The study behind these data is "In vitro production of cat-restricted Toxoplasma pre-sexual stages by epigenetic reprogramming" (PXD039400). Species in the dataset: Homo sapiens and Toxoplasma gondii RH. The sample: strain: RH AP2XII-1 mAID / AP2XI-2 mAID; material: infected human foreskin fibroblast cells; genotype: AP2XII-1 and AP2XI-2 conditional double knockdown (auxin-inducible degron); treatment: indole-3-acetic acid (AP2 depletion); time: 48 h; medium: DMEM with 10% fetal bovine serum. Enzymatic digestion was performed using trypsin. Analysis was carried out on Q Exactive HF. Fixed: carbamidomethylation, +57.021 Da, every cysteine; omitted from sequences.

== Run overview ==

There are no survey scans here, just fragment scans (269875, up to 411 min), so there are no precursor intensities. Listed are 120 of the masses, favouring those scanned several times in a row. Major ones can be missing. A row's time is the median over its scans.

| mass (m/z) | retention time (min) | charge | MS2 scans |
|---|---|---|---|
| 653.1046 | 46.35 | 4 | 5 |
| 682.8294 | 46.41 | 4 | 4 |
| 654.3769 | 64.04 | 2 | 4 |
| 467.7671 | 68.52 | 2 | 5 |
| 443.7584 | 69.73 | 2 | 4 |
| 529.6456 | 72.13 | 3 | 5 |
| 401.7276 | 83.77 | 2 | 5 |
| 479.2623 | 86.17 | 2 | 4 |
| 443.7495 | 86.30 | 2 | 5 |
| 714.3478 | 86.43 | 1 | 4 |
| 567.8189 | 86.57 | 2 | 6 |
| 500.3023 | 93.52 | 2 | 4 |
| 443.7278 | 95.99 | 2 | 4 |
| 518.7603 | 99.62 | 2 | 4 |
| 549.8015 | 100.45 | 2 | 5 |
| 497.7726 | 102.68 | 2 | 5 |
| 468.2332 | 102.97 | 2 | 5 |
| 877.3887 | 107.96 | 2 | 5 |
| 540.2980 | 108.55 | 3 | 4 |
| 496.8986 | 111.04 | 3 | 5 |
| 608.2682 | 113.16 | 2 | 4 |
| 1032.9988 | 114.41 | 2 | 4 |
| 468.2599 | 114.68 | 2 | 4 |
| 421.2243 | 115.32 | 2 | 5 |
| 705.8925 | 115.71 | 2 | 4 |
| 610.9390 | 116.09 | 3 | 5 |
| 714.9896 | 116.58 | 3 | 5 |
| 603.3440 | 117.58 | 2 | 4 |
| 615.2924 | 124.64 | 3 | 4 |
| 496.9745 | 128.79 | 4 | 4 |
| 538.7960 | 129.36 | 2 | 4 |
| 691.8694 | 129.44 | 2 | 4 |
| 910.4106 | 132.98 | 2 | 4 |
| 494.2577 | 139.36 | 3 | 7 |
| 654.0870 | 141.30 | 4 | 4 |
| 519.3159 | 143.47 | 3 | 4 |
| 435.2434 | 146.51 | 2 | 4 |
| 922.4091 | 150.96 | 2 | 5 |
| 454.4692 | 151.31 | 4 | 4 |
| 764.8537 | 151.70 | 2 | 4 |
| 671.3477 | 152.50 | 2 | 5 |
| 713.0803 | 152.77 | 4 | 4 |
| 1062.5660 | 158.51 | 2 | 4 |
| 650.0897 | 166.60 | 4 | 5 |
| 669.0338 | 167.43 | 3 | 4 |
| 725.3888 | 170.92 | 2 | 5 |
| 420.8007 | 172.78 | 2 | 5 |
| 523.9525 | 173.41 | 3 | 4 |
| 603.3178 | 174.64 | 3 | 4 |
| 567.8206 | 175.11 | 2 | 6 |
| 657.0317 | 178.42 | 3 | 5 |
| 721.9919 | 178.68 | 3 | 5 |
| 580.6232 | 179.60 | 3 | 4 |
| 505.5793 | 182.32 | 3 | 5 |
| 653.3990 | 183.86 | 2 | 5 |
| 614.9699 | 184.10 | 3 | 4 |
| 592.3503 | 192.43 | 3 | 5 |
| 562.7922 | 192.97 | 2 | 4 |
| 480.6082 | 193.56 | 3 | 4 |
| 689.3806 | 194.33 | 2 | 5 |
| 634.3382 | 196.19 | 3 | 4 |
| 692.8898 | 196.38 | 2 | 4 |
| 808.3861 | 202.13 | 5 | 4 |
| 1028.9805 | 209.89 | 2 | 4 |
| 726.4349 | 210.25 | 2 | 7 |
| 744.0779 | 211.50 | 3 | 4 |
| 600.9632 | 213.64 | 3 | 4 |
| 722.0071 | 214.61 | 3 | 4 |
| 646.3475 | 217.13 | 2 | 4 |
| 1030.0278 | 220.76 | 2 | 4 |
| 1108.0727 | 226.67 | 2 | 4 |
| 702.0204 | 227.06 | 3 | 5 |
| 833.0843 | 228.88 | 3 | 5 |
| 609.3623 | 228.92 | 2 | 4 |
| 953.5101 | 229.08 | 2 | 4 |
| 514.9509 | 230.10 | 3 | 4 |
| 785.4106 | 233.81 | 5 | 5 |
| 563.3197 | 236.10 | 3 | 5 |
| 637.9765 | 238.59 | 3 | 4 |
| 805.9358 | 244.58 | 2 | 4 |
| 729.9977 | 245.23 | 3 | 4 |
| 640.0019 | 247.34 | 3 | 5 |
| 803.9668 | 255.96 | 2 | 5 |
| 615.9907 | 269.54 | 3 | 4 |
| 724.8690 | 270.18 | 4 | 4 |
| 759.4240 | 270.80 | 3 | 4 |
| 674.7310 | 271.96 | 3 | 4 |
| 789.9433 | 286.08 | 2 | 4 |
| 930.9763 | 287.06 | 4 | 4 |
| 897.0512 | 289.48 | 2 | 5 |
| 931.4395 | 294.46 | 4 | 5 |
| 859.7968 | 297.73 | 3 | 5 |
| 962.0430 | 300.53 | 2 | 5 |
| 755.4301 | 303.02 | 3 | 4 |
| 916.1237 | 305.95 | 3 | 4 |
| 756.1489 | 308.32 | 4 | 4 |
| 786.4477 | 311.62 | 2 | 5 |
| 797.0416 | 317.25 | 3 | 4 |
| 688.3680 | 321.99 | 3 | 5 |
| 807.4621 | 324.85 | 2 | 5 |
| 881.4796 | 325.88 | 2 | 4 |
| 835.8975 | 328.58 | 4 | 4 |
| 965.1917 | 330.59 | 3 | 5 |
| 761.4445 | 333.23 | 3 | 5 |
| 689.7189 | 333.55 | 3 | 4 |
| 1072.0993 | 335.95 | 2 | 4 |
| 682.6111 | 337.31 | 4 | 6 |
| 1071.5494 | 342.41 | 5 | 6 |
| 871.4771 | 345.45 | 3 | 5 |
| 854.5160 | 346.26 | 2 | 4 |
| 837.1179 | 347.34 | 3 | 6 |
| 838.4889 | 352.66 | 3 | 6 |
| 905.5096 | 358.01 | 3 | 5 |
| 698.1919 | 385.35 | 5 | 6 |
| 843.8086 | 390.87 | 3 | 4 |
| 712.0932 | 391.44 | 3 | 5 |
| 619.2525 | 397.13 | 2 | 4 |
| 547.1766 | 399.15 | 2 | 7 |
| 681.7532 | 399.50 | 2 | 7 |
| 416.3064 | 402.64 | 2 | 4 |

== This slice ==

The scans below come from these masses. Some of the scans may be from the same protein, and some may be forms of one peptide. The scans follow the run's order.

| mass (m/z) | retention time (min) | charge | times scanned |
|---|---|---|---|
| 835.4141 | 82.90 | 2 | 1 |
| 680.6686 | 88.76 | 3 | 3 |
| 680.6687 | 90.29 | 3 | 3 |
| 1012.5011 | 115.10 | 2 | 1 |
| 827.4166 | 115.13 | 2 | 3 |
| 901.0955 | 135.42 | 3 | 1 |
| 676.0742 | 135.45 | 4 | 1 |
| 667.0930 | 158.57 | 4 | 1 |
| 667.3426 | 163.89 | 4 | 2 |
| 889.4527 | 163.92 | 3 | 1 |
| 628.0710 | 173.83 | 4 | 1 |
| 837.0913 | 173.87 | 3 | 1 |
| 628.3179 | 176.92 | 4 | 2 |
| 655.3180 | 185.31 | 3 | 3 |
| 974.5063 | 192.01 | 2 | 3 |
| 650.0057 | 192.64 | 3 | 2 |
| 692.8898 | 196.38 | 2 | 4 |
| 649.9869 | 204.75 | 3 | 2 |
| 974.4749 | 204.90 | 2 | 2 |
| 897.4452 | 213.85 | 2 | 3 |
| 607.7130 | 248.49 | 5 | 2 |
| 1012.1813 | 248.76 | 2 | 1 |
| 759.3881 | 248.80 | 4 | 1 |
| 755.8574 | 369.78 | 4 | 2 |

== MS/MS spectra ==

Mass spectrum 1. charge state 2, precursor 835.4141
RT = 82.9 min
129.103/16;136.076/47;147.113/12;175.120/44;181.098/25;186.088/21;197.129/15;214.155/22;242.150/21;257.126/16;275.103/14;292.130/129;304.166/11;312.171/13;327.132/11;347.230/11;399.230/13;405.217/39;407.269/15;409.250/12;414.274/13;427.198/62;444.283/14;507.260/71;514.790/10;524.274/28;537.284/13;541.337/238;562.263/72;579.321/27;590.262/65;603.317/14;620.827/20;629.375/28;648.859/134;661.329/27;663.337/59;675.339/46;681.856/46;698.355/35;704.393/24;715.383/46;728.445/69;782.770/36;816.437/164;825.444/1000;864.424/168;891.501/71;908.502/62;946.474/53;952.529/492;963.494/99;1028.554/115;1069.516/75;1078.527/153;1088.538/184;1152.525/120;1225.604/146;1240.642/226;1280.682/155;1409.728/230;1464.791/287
Possible sequences:
1. YQIIDGEM(+15.99)YPPTVK 90%
Fragment ions:
129.10,y1-H2O
136.08,immonium Y
147.11,y1
275.10,b2-NH3
292.13,b2
347.23,y3
405.22,b3
444.28,y4
541.34,y5
704.39,y6
1152.53,y10
Likely co-fragmented peptide: ANASTFDVSNGVCSLK, 2+, precursor 835.40. Ions: b2 186.09, b3 257.13, y4 507.26, y8 864.42, y9 963.49, y10 1078.53

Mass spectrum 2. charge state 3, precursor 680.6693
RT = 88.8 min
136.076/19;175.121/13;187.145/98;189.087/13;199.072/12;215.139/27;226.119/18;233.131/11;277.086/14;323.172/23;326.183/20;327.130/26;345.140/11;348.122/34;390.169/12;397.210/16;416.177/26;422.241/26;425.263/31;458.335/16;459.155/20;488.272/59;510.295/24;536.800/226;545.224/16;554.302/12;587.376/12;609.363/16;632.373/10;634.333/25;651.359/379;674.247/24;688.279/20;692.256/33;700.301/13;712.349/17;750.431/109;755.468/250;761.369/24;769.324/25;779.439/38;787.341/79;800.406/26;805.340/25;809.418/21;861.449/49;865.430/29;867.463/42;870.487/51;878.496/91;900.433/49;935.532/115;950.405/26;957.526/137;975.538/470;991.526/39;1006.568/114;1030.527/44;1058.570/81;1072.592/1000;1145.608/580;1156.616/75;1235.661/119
Possible sequences:
1. DTQAEM(+15.99)IYPPQVPEHLR 99%
Fragment ions:
136.08,immonium Y
175.12,y1
189.09,a2
199.07,b2-H2O
226.12,internal-PQ
277.09,internal-EM(+15.99)
323.17,internal-PPQ
326.18,y5 2+
327.13,b3-H2O
345.14,b3
348.12,internal-AEM(+15.99)
390.17,internal-EM(+15.99)I
416.18,b4
422.24,internal-PPQV
425.26,y3
488.27,y8 2+
536.80,y9 2+
545.22,b5
554.30,y4
634.33,y5-NH3
651.36,y5
674.25,b6-H2O
692.26,b6
750.43,y6
787.34,b7-H2O
805.34,b7
861.45,y7-NH3
878.50,y7
950.41,b8-H2O
957.53,y8-H2O
975.54,y8
1072.59,y9
1235.66,y10

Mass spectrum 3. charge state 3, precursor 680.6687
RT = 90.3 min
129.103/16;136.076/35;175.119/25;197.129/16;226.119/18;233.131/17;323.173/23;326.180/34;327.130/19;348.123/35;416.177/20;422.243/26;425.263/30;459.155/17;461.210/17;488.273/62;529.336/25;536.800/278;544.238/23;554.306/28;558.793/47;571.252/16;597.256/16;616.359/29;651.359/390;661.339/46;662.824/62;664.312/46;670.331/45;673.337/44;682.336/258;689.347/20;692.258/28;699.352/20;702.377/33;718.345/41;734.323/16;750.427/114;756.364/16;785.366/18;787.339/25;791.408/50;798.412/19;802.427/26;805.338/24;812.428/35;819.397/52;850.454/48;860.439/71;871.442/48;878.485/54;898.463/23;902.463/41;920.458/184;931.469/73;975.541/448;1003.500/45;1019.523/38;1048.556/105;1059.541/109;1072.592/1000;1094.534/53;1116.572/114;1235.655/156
The same precursor as scan 2, but 2 min later. Shared peaks include that scan's y5 2+, y6, y7, y8, y8 2+, y9, y9 2+ and y10.
Possible sequences:
1. DTQAEM(+15.99)IYPPQVPEHLR 99%
Fragment ions:
136.08,immonium Y
175.12,y1
197.13,internal-VP
226.12,internal-PQ
323.17,internal-PPQ
326.18,y5 2+
327.13,b3-H2O
348.12,internal-AEM(+15.99)
416.18,b4
422.24,internal-PPQV
425.26,y3
461.21,internal-AEM(+15.99)I
488.27,y8 2+
536.80,y9 2+
554.31,y4
651.36,y5
692.26,b6
750.43,y6
805.34,b7
878.49,y7
975.54,y8
1072.59,y9
1235.66,y10

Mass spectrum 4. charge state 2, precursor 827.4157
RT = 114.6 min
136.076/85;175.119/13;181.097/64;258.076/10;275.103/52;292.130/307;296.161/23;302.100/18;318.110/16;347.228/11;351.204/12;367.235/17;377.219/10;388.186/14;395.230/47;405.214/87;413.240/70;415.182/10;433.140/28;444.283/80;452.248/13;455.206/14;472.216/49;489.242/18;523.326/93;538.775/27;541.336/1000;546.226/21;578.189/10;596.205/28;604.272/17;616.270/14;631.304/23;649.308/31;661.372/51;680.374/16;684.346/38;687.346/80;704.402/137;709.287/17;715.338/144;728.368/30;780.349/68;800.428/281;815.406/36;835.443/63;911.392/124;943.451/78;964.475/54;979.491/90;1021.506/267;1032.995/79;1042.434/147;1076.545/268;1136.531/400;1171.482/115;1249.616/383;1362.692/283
Compared with scan 1, the neutral mass is about 16.00 Da lighter. Recurring here: scan 1's b2, b3, y3, y4, y5 and y6. Shifted by that mass: that scan's y10 to 1136.53.
Possible sequences:
1. YQIIDGEMYPPTVK 99%
Fragment ions:
136.08,immonium Y
275.10,b2-NH3
292.13,b2
296.16,internal-PPT
302.10,internal-DGE
318.11,internal-GEM
347.23,y3
377.22,a3
388.19,b3-NH3
395.23,internal-PPTV
405.21,b3
415.18,internal-IDGE
433.14,internal-DGEM
444.28,y4
523.33,y5-H2O
541.34,y5
704.40,y6
835.44,y7
964.48,y8
1021.51,y9
1136.53,y10
1249.62,y11
1362.69,y12

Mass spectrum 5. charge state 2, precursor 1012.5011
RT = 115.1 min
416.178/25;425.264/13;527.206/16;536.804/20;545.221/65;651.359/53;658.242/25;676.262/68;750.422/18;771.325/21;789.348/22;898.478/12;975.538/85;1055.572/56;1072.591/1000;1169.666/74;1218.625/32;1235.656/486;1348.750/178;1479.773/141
Against scan 3, this peptide measures about 16.00 Da lighter. The peaks in common include scan 3's b4, y3, y5, y6, y8, y9, y9 2+ and y10. Moved by the same mass: scan 3's b6 to 676.26, b7 to 789.35.
Possible sequences:
1. DTQAEMIYPPQVPEHLR 99%
Fragment ions:
416.18,b4
425.26,y3
527.21,b5-H2O
536.80,y9 2+
545.22,b5
651.36,y5
676.26,b6
750.42,y6
789.35,b7
975.54,y8
1055.57,y9-NH3
1072.59,y9
1218.63,y10-NH3
1235.66,y10
1348.75,y11
1479.77,y12

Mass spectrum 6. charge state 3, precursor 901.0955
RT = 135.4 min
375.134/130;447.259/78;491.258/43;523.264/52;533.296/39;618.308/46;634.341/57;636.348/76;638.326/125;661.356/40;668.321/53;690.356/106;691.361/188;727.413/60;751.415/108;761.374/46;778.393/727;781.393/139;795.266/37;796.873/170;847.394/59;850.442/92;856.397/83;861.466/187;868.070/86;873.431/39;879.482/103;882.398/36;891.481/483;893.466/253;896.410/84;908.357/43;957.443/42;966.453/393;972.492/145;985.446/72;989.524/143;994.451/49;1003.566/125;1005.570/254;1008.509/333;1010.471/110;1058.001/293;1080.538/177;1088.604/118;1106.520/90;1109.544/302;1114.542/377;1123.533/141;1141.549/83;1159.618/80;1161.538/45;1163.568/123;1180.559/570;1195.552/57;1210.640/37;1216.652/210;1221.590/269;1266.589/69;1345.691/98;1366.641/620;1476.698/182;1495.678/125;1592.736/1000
Possible sequences:
1. VCDVLKQEHPEWGDEQLFQTSR 99%
Fragment ions:
375.13,b3
491.26,y4
523.26,internal-KQEH
638.33,y5
668.32,b11 2+
751.42,y6
796.87,y13 2+
847.39,b14 2+
856.40,y14-H2O 2+
861.47,y7-H2O
868.07,y21 3+
972.49,b8
985.45,y16-NH3 2+
1008.51,y8
1058.00,y17 2+
1106.52,y9-NH3
1109.54,b9
1114.54,y18 2+
1123.53,y9
1161.54,b19-NH3 2+
1180.56,y10
1221.59,y20 2+
1366.64,y11
1495.68,y12
1592.74,y13

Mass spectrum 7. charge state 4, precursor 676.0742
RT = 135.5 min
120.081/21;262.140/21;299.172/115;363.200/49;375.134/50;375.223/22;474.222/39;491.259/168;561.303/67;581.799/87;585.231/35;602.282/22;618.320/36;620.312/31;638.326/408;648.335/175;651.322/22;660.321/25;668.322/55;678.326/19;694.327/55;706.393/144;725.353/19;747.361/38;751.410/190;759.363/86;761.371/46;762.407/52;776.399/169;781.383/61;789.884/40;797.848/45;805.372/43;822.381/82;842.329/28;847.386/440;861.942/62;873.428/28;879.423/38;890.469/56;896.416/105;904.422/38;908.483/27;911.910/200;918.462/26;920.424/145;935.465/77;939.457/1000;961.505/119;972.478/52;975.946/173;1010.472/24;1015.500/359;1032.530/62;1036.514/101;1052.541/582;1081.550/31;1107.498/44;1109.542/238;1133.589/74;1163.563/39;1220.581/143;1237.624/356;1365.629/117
The same neutral mass as scan 6, at another charge and at about the same time. The peaks in common include scan 6's b3, b8, b9, b11 2+, b14 2+, y4, y5 and y6.
Possible sequences:
1. VCDVLKQEHPEWGDEQLFQTSR 99%
Fragment ions:
120.08,immonium F
363.20,y3
375.13,b3
491.26,y4
585.23,internal-PEWGD
620.31,y5-H2O
638.33,y5
668.32,b11 2+
751.41,y6
761.37,b12 2+
776.40,y19 3+
789.88,b13 2+
847.39,b14 2+
911.91,b15 2+
972.48,b8
975.95,b16 2+
1081.55,a9
1109.54,b9
1220.58,b20 2+

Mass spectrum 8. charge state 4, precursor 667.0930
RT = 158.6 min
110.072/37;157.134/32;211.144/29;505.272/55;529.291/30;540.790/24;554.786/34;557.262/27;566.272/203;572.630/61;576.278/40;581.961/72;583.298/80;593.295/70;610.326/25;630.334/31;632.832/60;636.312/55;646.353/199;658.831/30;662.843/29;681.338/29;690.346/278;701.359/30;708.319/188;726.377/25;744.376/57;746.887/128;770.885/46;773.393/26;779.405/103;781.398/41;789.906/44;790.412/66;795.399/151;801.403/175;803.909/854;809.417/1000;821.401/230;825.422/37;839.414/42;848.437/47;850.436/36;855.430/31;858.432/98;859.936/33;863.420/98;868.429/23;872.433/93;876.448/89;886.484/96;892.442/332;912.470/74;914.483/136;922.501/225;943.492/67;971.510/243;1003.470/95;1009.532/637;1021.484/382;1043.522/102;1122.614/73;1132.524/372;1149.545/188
Possible sequences:
1. RGPAFTNGLGHGVDLNHIYGETLAR 90%
Fragment ions:
110.07,immonium H
529.29,b5
554.79,b11 2+
581.96,b17 3+
583.30,b12 2+
630.33,b6
632.83,b13 2+
646.35,y6
662.84,precursor-NH3 4+
681.34,b14-H2O 2+
690.35,b14 2+
701.36,y12 2+
726.38,b7-H2O
744.38,b7
746.89,b15 2+
770.89,y14-NH3 2+
779.41,y14 2+
795.40,b16-NH3 2+
801.40,b8
803.91,b16 2+
809.42,y7
839.41,y15-NH3 2+
872.43,b17 2+
876.45,y16 2+
914.48,b9
922.50,y8
971.51,b10

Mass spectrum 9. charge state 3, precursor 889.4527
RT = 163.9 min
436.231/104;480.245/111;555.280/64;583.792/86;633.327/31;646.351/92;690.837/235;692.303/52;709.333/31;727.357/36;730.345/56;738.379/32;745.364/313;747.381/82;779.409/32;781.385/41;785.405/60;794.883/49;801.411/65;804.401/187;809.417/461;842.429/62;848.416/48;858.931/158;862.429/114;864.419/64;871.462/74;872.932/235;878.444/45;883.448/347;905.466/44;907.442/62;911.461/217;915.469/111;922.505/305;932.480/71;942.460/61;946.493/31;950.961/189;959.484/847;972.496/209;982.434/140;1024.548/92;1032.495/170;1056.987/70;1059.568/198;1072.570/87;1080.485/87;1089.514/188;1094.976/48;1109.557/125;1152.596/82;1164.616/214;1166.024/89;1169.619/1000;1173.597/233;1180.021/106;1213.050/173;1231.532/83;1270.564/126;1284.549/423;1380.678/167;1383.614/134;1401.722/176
Against scan 8, the neutral mass is about 0.99 Da heavier. Recurring here: that scan's y6, y7, y8 and y14 2+. Shifted by that mass, divided by the ion's charge: scan 8's b7 to 745.36, b9 to 915.47, b10 to 972.50, b11 2+ to 555.28, b12 2+ to 583.79.
Possible sequences:
1. RGPAFTN(+0.98)GLGHGVDLNHIYGETLAR 95%
Fragment ions:
555.28,b11 2+
583.79,b12 2+
633.33,b13 2+
646.35,y6
690.84,b14 2+
727.36,b7-H2O
738.38,b15-H2O 2+
745.36,b7
747.38,b15 2+
779.41,y14 2+
804.40,b16 2+
809.42,y7
864.42,b17-NH3 2+
872.93,b17 2+
883.45,precursor-H2O 3+
905.47,y8-NH3
915.47,b9
922.51,y8
972.50,b10
1059.57,y9
1109.56,b11
1173.60,y10
1380.68,b14
1401.72,y12

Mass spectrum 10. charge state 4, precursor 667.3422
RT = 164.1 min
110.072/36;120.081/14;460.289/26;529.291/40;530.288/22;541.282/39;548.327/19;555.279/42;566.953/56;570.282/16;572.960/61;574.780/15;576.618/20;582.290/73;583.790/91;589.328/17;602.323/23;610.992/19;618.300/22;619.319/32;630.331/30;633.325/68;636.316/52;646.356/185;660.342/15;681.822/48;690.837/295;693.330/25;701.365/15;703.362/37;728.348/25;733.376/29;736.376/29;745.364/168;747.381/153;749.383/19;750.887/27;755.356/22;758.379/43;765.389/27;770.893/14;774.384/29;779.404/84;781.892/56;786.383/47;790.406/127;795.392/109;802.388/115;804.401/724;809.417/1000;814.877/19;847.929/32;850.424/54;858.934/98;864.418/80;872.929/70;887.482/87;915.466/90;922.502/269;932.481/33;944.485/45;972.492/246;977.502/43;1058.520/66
Same neutral mass as scan 9, in a different charge state and at about the same time. The peaks in common include that scan's b14 2+, b15 2+, b16 2+, b17 2+, y6, y7, y8 and y14 2+.
Possible sequences:
1. RGPAFTN(+0.98)GLGHGVDLNHIYGETLAR 99%
Fragment ions:
110.07,immonium H
120.08,immonium F
460.29,y4
529.29,b5
530.29,y9 2+
555.28,b11 2+
574.78,b12-H2O 2+
582.29,b17 3+
583.79,b12 2+
589.33,y5
630.33,b6
633.33,b13 2+
646.36,y6
690.84,b14 2+
701.37,y12 2+
728.35,b7-NH3
745.36,b7
747.38,b15 2+
750.89,y13 2+
770.89,y14-NH3 2+
779.40,y14 2+
795.39,b16-H2O 2+
802.39,b8
804.40,b16 2+
809.42,y7
847.93,y15 2+
864.42,b17-NH3 2+
872.93,b17 2+
915.47,b9
922.50,y8
972.49,b10

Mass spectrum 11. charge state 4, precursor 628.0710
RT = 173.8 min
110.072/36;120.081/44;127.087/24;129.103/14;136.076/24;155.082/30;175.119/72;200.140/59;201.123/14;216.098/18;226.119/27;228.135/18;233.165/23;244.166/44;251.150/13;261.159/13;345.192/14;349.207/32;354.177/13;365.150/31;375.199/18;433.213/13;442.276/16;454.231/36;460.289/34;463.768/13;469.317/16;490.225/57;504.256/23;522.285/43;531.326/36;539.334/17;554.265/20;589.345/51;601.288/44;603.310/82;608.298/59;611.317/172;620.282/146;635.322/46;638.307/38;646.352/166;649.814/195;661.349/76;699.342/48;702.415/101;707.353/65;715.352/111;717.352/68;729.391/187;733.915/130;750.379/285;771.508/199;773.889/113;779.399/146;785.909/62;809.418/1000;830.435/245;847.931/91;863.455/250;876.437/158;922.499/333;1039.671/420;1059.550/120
Against scan 8, this peptide measures about 156.09 Da lighter. Shared peaks include that scan's y6, y7, y8, y14 2+ and y16 2+.
Possible sequences:
1. GPAFTNGLGHGVDLNHIYGETLAR 90%
Fragment ions:
110.07,immonium H
120.08,immonium F
127.09,a2
136.08,immonium Y
155.08,b2
175.12,y1
226.12,b3
228.14,internal-GLG
442.28,y4-H2O
460.29,y4
646.35,y6
717.35,b15-NH3 2+
779.40,y14 2+
809.42,y7
847.93,y15 2+
876.44,y16 2+
922.50,y8
1059.55,y9

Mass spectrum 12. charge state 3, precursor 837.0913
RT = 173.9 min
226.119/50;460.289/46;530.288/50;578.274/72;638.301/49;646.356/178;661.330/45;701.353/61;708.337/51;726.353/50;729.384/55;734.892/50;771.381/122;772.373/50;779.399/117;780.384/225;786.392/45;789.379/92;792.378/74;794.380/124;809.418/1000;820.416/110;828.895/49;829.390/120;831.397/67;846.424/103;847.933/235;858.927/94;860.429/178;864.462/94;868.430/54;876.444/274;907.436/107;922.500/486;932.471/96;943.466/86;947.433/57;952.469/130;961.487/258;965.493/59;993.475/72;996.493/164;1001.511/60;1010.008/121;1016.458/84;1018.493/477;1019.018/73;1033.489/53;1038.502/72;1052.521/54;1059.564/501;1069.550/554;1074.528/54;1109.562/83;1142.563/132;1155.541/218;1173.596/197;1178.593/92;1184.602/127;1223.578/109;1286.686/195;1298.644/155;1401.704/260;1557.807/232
The same neutral mass as scan 11, in a different charge state and at about the same time. Recurring here: that scan's y4, y6, y7, y8, y9, y14 2+, y15 2+ and y16 2+.
Possible sequences:
1. GPAFTNGLGHGVDLNHIYGETLAR 99%
Fragment ions:
226.12,b3
460.29,y4
530.29,y9 2+
646.36,y6
701.35,y12 2+
779.40,y14 2+
792.38,y7-NH3
794.38,b16 2+
809.42,y7
847.93,y15 2+
876.44,y16 2+
922.50,y8
932.47,b18 2+
952.47,b10
961.49,y18 2+
1010.01,y19-NH3 2+
1059.56,y9
1142.56,y21 2+
1173.60,y10
1223.58,b13
1286.69,y11
1401.70,y12
1557.81,y14

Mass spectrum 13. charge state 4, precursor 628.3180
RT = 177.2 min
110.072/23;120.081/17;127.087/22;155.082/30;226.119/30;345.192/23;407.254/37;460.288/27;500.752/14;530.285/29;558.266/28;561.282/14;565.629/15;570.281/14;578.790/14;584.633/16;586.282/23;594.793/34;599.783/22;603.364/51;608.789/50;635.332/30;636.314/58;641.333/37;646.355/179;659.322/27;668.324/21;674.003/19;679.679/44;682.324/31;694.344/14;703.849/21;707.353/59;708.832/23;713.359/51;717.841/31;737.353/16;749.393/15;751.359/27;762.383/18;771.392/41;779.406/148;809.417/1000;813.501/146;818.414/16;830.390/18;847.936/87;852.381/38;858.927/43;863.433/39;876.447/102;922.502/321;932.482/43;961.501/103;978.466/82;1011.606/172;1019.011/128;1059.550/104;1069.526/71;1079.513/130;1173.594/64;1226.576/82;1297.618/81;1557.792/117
Relative to scan 11, the neutral mass is about 0.99 Da heavier. Shared peaks include scan 11's b3, y4, y6, y7, y8, y14 2+, y15 2+ and y16 2+.
Possible sequences:
1. GPAFTN(+0.98)GLGHGVDLNHIYGETLAR 99%
Fragment ions:
110.07,immonium H
120.08,immonium F
127.09,a2
155.08,b2
226.12,b3
460.29,y4
530.29,y9 2+
565.63,y15 3+
578.79,y10-NH3 2+
584.63,y16 3+
635.33,y11-NH3 2+
641.33,y18 3+
646.36,y6
679.68,y19 3+
713.36,y20 3+
717.84,b15-NH3 2+
762.38,y21 3+
779.41,y14 2+
809.42,y7
818.41,y23 3+
847.94,y15 2+
876.45,y16 2+
922.50,y8
961.50,y18 2+
1019.01,y19 2+
1173.59,y10
1557.79,y14

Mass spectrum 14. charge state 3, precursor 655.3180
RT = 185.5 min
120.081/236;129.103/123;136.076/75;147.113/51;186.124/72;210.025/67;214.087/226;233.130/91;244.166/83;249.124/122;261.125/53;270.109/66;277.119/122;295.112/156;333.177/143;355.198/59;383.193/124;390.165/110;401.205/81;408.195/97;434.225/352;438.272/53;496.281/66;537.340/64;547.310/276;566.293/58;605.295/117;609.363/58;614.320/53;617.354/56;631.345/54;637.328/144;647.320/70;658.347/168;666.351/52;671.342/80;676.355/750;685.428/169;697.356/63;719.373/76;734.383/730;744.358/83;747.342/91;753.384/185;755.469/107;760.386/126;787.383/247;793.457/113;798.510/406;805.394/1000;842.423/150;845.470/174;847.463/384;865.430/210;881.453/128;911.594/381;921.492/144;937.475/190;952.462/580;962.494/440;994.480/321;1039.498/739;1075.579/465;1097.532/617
Possible sequences:
1. FM(+15.99)LKPYESFEELTGEK 99%
Fragment ions:
120.08,immonium F
129.10,y1-H2O
136.08,immonium Y
147.11,y1
249.12,internal-FE-CO
261.13,internal-M(+15.99)L
277.12,internal-FE
295.11,b2
333.18,y3
390.17,internal-PYE
401.21,internal-ELTG
408.20,b3
434.23,y4
547.31,y5
658.35,y6-H2O
676.36,y6
787.38,y7-H2O
805.39,y7
952.46,y8
994.48,b8-H2O
1039.50,y9

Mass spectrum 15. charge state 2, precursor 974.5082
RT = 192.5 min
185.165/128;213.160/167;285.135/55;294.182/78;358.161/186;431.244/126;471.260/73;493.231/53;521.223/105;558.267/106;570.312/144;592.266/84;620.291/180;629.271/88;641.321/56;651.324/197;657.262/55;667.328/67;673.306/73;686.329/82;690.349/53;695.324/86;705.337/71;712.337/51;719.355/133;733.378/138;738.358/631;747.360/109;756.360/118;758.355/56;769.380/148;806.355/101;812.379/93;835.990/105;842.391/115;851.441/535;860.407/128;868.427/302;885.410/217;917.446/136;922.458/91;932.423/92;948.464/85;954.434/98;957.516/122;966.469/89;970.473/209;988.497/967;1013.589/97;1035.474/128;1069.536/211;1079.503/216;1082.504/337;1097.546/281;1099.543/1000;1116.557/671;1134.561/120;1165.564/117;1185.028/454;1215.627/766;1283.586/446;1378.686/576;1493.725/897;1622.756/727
Possible sequences:
1. IVIEDYVQHLSGYHFK 99%
Fragment ions:
185.17,a2
213.16,b2
285.14,internal-HF
294.18,y2
358.16,internal-IED
431.24,y3
521.22,internal-IEDY
570.31,b5
651.32,y5
733.38,b6
738.36,y6
747.36,y12 2+
851.44,y7
868.43,y14 2+
988.50,y8
1099.54,y9-NH3
1116.56,y9
1215.63,y10
1378.69,y11
1493.73,y12
1622.76,y13

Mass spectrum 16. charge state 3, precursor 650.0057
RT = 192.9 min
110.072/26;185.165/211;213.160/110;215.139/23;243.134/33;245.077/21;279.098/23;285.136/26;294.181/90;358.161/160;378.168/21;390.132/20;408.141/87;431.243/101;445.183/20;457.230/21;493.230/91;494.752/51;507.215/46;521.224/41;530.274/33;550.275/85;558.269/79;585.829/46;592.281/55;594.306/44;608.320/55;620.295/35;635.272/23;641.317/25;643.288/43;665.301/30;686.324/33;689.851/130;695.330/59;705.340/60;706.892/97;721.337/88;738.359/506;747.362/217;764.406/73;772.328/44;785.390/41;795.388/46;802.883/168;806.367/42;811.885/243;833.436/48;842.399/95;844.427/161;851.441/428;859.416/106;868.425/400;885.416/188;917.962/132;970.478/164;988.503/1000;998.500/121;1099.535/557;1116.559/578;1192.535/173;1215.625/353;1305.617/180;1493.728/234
The same neutral mass as scan 15, at another charge and at about the same time. Recurring here: that scan's y6, y7, y8, y9, y10, y12, y12 2+ and y14 2+.
Possible sequences:
1. IVIEDYVQHLSGYHFK 99%
Fragment ions:
110.07,immonium H
185.17,a2
213.16,b2
215.14,internal-IE-CO
243.13,internal-IE
245.08,internal-ED
279.10,internal-DY
285.14,internal-HF
294.18,y2
358.16,internal-IED
378.17,internal-DYV
390.13,internal-EDY-H2O
408.14,internal-EDY
431.24,y3
445.18,internal-SGYH
457.23,internal-VIED
494.75,y8 2+
521.22,internal-IEDY
550.28,y9-NH3 2+
594.31,y4
608.32,y10 2+
689.85,y11 2+
721.34,y6-NH3
738.36,y6
747.36,y12 2+
802.88,y13-H2O 2+
811.89,y13 2+
833.44,y7-H2O
851.44,y7
859.42,y14-H2O 2+
868.43,y14 2+
917.96,y15 2+
988.50,y8
1099.54,y9-NH3
1116.56,y9
1215.63,y10
1493.73,y12

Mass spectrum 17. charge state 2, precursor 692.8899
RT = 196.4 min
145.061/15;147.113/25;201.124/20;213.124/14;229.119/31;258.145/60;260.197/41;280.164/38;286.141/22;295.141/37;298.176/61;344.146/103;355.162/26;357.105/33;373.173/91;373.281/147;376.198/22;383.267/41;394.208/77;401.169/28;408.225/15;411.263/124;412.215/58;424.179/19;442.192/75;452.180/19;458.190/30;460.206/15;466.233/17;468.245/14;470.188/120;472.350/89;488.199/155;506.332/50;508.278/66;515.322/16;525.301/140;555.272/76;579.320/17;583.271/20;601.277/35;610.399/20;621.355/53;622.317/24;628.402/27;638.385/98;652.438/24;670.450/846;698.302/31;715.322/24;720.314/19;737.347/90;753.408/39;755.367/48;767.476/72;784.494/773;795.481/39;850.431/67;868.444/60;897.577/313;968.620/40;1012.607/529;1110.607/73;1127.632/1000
Possible sequences:
1. SGLDDINPTVLLK 99%
Fragment ions:
145.06,b2
147.11,y1
201.12,internal-TV
229.12,internal-LD
258.15,b3
260.20,y2
280.16,internal-PTV-H2O
286.14,internal-GLD
298.18,internal-PTV
344.15,internal-LDD
355.16,b4-H2O
373.17,b4
373.28,y3
401.17,internal-GLDD
411.26,internal-PTVL
458.19,internal-DDIN
460.21,a5
470.19,b5-H2O
472.35,y4
488.20,b5
583.27,b6-H2O
601.28,b6
652.44,y6-H2O
670.45,y6
698.30,b7-NH3
715.32,b7
784.49,y7
897.58,y8
1012.61,y9
1110.61,y10-NH3
1127.63,y10

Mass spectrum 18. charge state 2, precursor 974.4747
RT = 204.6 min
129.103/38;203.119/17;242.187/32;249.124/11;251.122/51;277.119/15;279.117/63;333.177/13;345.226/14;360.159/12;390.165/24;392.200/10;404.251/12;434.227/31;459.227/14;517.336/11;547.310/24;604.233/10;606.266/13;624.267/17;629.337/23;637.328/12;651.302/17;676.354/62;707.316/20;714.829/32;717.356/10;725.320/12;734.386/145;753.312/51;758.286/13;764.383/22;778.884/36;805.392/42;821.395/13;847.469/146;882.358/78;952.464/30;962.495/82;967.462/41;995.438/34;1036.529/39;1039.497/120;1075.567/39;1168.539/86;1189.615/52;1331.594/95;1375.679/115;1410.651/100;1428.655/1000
Relative to scan 14, this peptide measures about 16.00 Da lighter. The peaks in common include scan 14's y3, y4, y5, y6, y7, y8 and y9. Moved by the same mass: scan 14's b2 to 279.12, b3 to 392.20.
Possible sequences:
1. FMLKPYESFEELTGEK 99%
Fragment ions:
129.10,y1-H2O
242.19,internal-LK
249.12,internal-FE-CO
251.12,a2
277.12,internal-FE
279.12,b2
333.18,y3
390.17,internal-PYE
392.20,b3
434.23,y4
547.31,y5
624.27,internal-PYESF
676.35,y6
714.83,y12 2+
753.31,internal-PYESFE
778.88,y13 2+
805.39,y7
952.46,y8
1039.50,y9
1168.54,y10
1331.59,y11
1410.65,y12-H2O
1428.66,y12

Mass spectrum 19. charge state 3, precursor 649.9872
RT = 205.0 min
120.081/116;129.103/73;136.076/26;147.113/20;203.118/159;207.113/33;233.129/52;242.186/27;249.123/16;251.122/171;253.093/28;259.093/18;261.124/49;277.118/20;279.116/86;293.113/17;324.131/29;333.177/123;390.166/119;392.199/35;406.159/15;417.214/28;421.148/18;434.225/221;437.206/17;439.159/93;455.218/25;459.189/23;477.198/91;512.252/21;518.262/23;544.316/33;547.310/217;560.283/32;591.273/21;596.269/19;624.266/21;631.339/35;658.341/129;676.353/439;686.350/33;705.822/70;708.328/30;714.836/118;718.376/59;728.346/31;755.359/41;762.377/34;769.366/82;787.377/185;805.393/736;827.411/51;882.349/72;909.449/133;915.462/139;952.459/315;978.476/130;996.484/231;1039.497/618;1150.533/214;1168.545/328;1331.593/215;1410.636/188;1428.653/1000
The same neutral mass as scan 18, in a different charge state and at about the same time. The peaks in common include that scan's y6, y7, y8, y9, y10, y11, y12 and y12 2+.
Possible sequences:
1. FMLKPYESFEELTGEK 99%
Fragment ions:
120.08,immonium F
129.10,y1-H2O
136.08,immonium Y
147.11,y1
233.13,internal-PY-CO
242.19,internal-LK
249.12,internal-FE-CO
251.12,a2
259.09,internal-EE
261.12,internal-PY
277.12,internal-FE
279.12,b2
293.11,internal-YE
333.18,y3
390.17,internal-PYE
392.20,b3
406.16,internal-FEE
434.23,y4
477.20,internal-PYES
518.26,internal-KPYE
547.31,y5
624.27,internal-PYESF
658.34,y6-H2O
676.35,y6
705.82,y12-H2O 2+
714.84,y12 2+
787.38,y7-H2O
805.39,y7
909.45,b7
952.46,y8
978.48,b8-H2O
996.48,b8
1039.50,y9
1150.53,y10-H2O
1168.55,y10
1331.59,y11
1410.64,y12-H2O
1428.65,y12

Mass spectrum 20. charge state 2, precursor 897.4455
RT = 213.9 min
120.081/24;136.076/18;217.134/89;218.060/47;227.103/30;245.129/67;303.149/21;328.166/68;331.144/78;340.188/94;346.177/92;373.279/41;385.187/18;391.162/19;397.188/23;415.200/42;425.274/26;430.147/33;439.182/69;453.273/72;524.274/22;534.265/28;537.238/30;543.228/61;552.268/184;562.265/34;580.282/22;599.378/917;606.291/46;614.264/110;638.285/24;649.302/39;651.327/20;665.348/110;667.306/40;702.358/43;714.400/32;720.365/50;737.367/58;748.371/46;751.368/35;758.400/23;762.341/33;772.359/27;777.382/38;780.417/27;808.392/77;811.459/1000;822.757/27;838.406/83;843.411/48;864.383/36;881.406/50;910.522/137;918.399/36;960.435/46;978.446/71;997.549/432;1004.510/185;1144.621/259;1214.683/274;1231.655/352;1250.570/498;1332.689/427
Possible sequences:
1. GCPFTSFSVPDPELIK 99%
Fragment ions:
120.08,immonium F
217.13,internal-PF-CO
218.06,b2
227.10,internal-PE
245.13,internal-PF
328.17,internal-PFT-H2O
340.19,internal-PEL
346.18,internal-PFT
373.28,y3
439.18,internal-PDPE
453.27,internal-PELI
552.27,internal-PDPEL
599.38,y5
665.35,internal-PDPELI
667.31,internal-PFTSFS
714.40,y6
811.46,y7
910.52,y8
997.55,y9
1144.62,y10
1231.66,y11
1332.69,y12

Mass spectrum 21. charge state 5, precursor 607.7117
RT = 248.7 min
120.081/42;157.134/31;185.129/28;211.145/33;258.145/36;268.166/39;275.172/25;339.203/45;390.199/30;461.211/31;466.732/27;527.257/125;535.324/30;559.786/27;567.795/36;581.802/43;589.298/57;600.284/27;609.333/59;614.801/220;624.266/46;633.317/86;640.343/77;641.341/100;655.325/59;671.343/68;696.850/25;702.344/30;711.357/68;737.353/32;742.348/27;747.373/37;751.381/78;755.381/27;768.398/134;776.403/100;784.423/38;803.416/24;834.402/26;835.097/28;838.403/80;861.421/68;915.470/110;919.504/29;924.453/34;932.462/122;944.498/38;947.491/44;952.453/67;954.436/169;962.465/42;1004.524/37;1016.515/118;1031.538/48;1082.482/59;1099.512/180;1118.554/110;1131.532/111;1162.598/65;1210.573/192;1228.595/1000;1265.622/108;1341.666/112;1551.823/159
Possible sequences:
1. IAAEFNTLYHWHPLLPDTFQIHDQK 99%
Fragment ions:
120.08,immonium F
157.13,a2
185.13,b2
211.15,internal-PL
258.15,y2-NH3
275.17,y2
390.20,y3
527.26,y4
614.80,y10 2+
624.27,internal-YHWH
640.34,y5
671.34,y11 2+
702.34,internal-PDTFQI
742.35,b12 2+
747.37,b7
751.38,y6-NH3
768.40,y6
776.40,y13 2+
835.10,y20 3+
915.47,y7
1016.52,y8
1131.53,y9
1210.57,y10-H2O
1228.60,y10
1341.67,y11
1551.82,y13

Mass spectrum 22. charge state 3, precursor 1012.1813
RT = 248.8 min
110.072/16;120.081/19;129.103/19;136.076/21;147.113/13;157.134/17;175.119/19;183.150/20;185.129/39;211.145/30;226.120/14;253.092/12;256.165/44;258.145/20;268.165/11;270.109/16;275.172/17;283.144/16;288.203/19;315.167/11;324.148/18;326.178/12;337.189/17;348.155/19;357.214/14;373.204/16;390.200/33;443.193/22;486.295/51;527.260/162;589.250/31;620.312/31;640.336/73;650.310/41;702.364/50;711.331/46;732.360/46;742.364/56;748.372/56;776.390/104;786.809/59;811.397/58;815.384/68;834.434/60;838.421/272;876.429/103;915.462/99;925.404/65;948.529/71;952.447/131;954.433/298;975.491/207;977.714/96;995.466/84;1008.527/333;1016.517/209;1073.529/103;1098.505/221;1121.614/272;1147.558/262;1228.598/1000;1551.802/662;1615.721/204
The same neutral mass as scan 21, in a different charge state and at about the same time. Recurring here: scan 21's y2, y3, y4, y5, y7, y8, y10 and y13.
Possible sequences:
1. IAAEFNTLYHWHPLLPDTFQIHDQK 90%
Fragment ions:
110.07,immonium H
120.08,immonium F
129.10,y1-H2O
136.08,immonium Y
147.11,y1
157.13,a2
183.15,internal-PL-CO
185.13,b2
211.15,internal-PL
253.09,internal-HD
256.17,b3
258.15,y2-NH3
275.17,y2
324.15,internal-HW
348.16,internal-AEF
390.20,y3
527.26,y4
640.34,y5
742.36,b12 2+
838.42,b14-H2O 2+
915.46,y7
1016.52,y8
1228.60,y10
1551.80,y13

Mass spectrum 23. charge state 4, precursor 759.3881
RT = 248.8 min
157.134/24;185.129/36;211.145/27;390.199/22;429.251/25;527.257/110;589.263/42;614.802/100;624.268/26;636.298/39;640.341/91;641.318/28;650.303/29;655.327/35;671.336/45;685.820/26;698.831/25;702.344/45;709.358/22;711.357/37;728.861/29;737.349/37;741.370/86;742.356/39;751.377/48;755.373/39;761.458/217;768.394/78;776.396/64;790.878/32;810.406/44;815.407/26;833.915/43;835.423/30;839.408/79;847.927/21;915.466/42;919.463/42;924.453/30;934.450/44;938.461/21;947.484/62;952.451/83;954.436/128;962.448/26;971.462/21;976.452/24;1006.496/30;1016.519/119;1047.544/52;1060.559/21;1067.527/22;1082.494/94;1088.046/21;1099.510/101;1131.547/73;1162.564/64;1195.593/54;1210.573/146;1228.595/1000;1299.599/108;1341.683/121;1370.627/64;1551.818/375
The same neutral mass as scan 21, in a different charge state and at about the same time. Recurring here: scan 21's y7, y8, y9, y10, y10 2+, y11, y11 2+ and y13.
Possible sequences:
1. IAAEFNTLYHWHPLLPDTFQIHDQK 99%
Fragment ions:
157.13,a2
185.13,b2
211.15,internal-PL
390.20,y3
527.26,y4
589.26,internal-PDTFQ
614.80,y10 2+
624.27,internal-YHWH
640.34,y5
671.34,y11 2+
702.34,internal-PDTFQI
742.36,b12 2+
751.38,y6-NH3
768.39,y6
790.88,b13 2+
915.47,y7
1006.50,y16 2+
1016.52,y8
1088.05,y17 2+
1131.55,y9
1210.57,y10-H2O
1228.60,y10
1341.68,y11
1551.82,y13

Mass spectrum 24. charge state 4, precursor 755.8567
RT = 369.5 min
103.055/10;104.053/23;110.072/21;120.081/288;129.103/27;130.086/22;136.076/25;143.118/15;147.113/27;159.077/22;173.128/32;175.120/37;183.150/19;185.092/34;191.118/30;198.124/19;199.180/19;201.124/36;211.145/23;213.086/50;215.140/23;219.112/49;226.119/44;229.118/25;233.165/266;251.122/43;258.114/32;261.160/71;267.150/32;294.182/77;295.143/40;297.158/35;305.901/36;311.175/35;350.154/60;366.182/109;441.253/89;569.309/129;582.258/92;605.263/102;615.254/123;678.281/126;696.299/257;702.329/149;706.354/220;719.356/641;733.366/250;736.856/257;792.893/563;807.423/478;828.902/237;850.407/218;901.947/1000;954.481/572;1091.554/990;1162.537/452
Possible sequences:
1. FIPDPQGSNMMFAFFAQHFTHQFFK 99%
Fragment ions:
104.05,immonium M
110.07,immonium H
120.08,immonium F
129.10,y1-H2O
130.09,y1-NH3
147.11,y1
183.15,internal-IP-CO
185.09,internal-PD-CO
191.12,internal-FA-CO
198.12,internal-PQ-CO
211.15,internal-IP
213.09,internal-PD
219.11,internal-FA
226.12,internal-PQ
233.17,a2
261.16,b2
267.15,internal-FF-CO
294.18,y2
295.14,internal-FF
350.15,internal-MFA
366.18,internal-FAF
441.25,y3
569.31,y4
615.25,internal-PQGSNM
706.35,y5
719.36,y11 2+
792.89,y12 2+
807.42,y6
901.95,y14 2+
954.48,y7
1091.55,y8

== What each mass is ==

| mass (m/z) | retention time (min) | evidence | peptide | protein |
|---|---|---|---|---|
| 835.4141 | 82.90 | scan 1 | YQIIDGEM(+15.99)YPPTVK | PTGS2 |
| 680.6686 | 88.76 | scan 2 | DTQAEM(+15.99)IYPPQVPEHLR | PTGS2 |
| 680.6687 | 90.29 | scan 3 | DTQAEM(+15.99)IYPPQVPEHLR | PTGS2 |
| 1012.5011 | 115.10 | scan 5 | DTQAEMIYPPQVPEHLR | PTGS2 |
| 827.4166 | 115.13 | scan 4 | YQIIDGEMYPPTVK | PTGS2 |
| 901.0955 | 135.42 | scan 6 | VCDVLKQEHPEWGDEQLFQTSR | PTGS2 |
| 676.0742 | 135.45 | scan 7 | VCDVLKQEHPEWGDEQLFQTSR | PTGS2 |
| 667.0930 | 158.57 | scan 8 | RGPAFTNGLGHGVDLNHIYGETLAR | PTGS2 |
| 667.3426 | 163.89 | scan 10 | RGPAFTN(+0.98)GLGHGVDLNHIYGETLAR | PTGS2 |
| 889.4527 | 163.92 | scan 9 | RGPAFTN(+0.98)GLGHGVDLNHIYGETLAR | PTGS2 |
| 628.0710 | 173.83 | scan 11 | GPAFTNGLGHGVDLNHIYGETLAR | PTGS2 |
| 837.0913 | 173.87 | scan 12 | GPAFTNGLGHGVDLNHIYGETLAR | PTGS2 |
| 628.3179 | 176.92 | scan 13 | GPAFTN(+0.98)GLGHGVDLNHIYGETLAR | PTGS2 |
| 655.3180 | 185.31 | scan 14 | FM(+15.99)LKPYESFEELTGEK | PTGS2 |
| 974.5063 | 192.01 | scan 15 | IVIEDYVQHLSGYHFK | PTGS2 |
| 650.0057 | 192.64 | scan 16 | IVIEDYVQHLSGYHFK | PTGS2 |
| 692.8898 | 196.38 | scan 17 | SGLDDINPTVLLK | PTGS2 |
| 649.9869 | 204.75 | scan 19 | FMLKPYESFEELTGEK | PTGS2 |
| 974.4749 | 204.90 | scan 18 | FMLKPYESFEELTGEK | PTGS2 |
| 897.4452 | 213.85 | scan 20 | GCPFTSFSVPDPELIK | PTGS2 |
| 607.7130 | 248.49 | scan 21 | IAAEFNTLYHWHPLLPDTFQIHDQK | PTGS2 |
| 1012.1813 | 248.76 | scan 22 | IAAEFNTLYHWHPLLPDTFQIHDQK | PTGS2 |
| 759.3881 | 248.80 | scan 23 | IAAEFNTLYHWHPLLPDTFQIHDQK | PTGS2 |
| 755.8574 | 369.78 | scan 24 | FIPDPQGSNMMFAFFAQHFTHQFFK | PTGS2 |

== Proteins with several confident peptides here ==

- Scans 1, 2, 3, 4, 5, 6, 7, 8, 9, 10, 11, 12, 13, 14, 15, 16, 17, 18, 19, 20, 21, 22, 23 and 24: 11 peptides of Prostaglandin G/H synthase 2 (PTGS2, P35354, Homo sapiens). These scans cover residues 173-197, 202-226, 240-270, 298-319, 329-344, 363-387, 456-471, 560-575 and 586-598 of its 604 residues.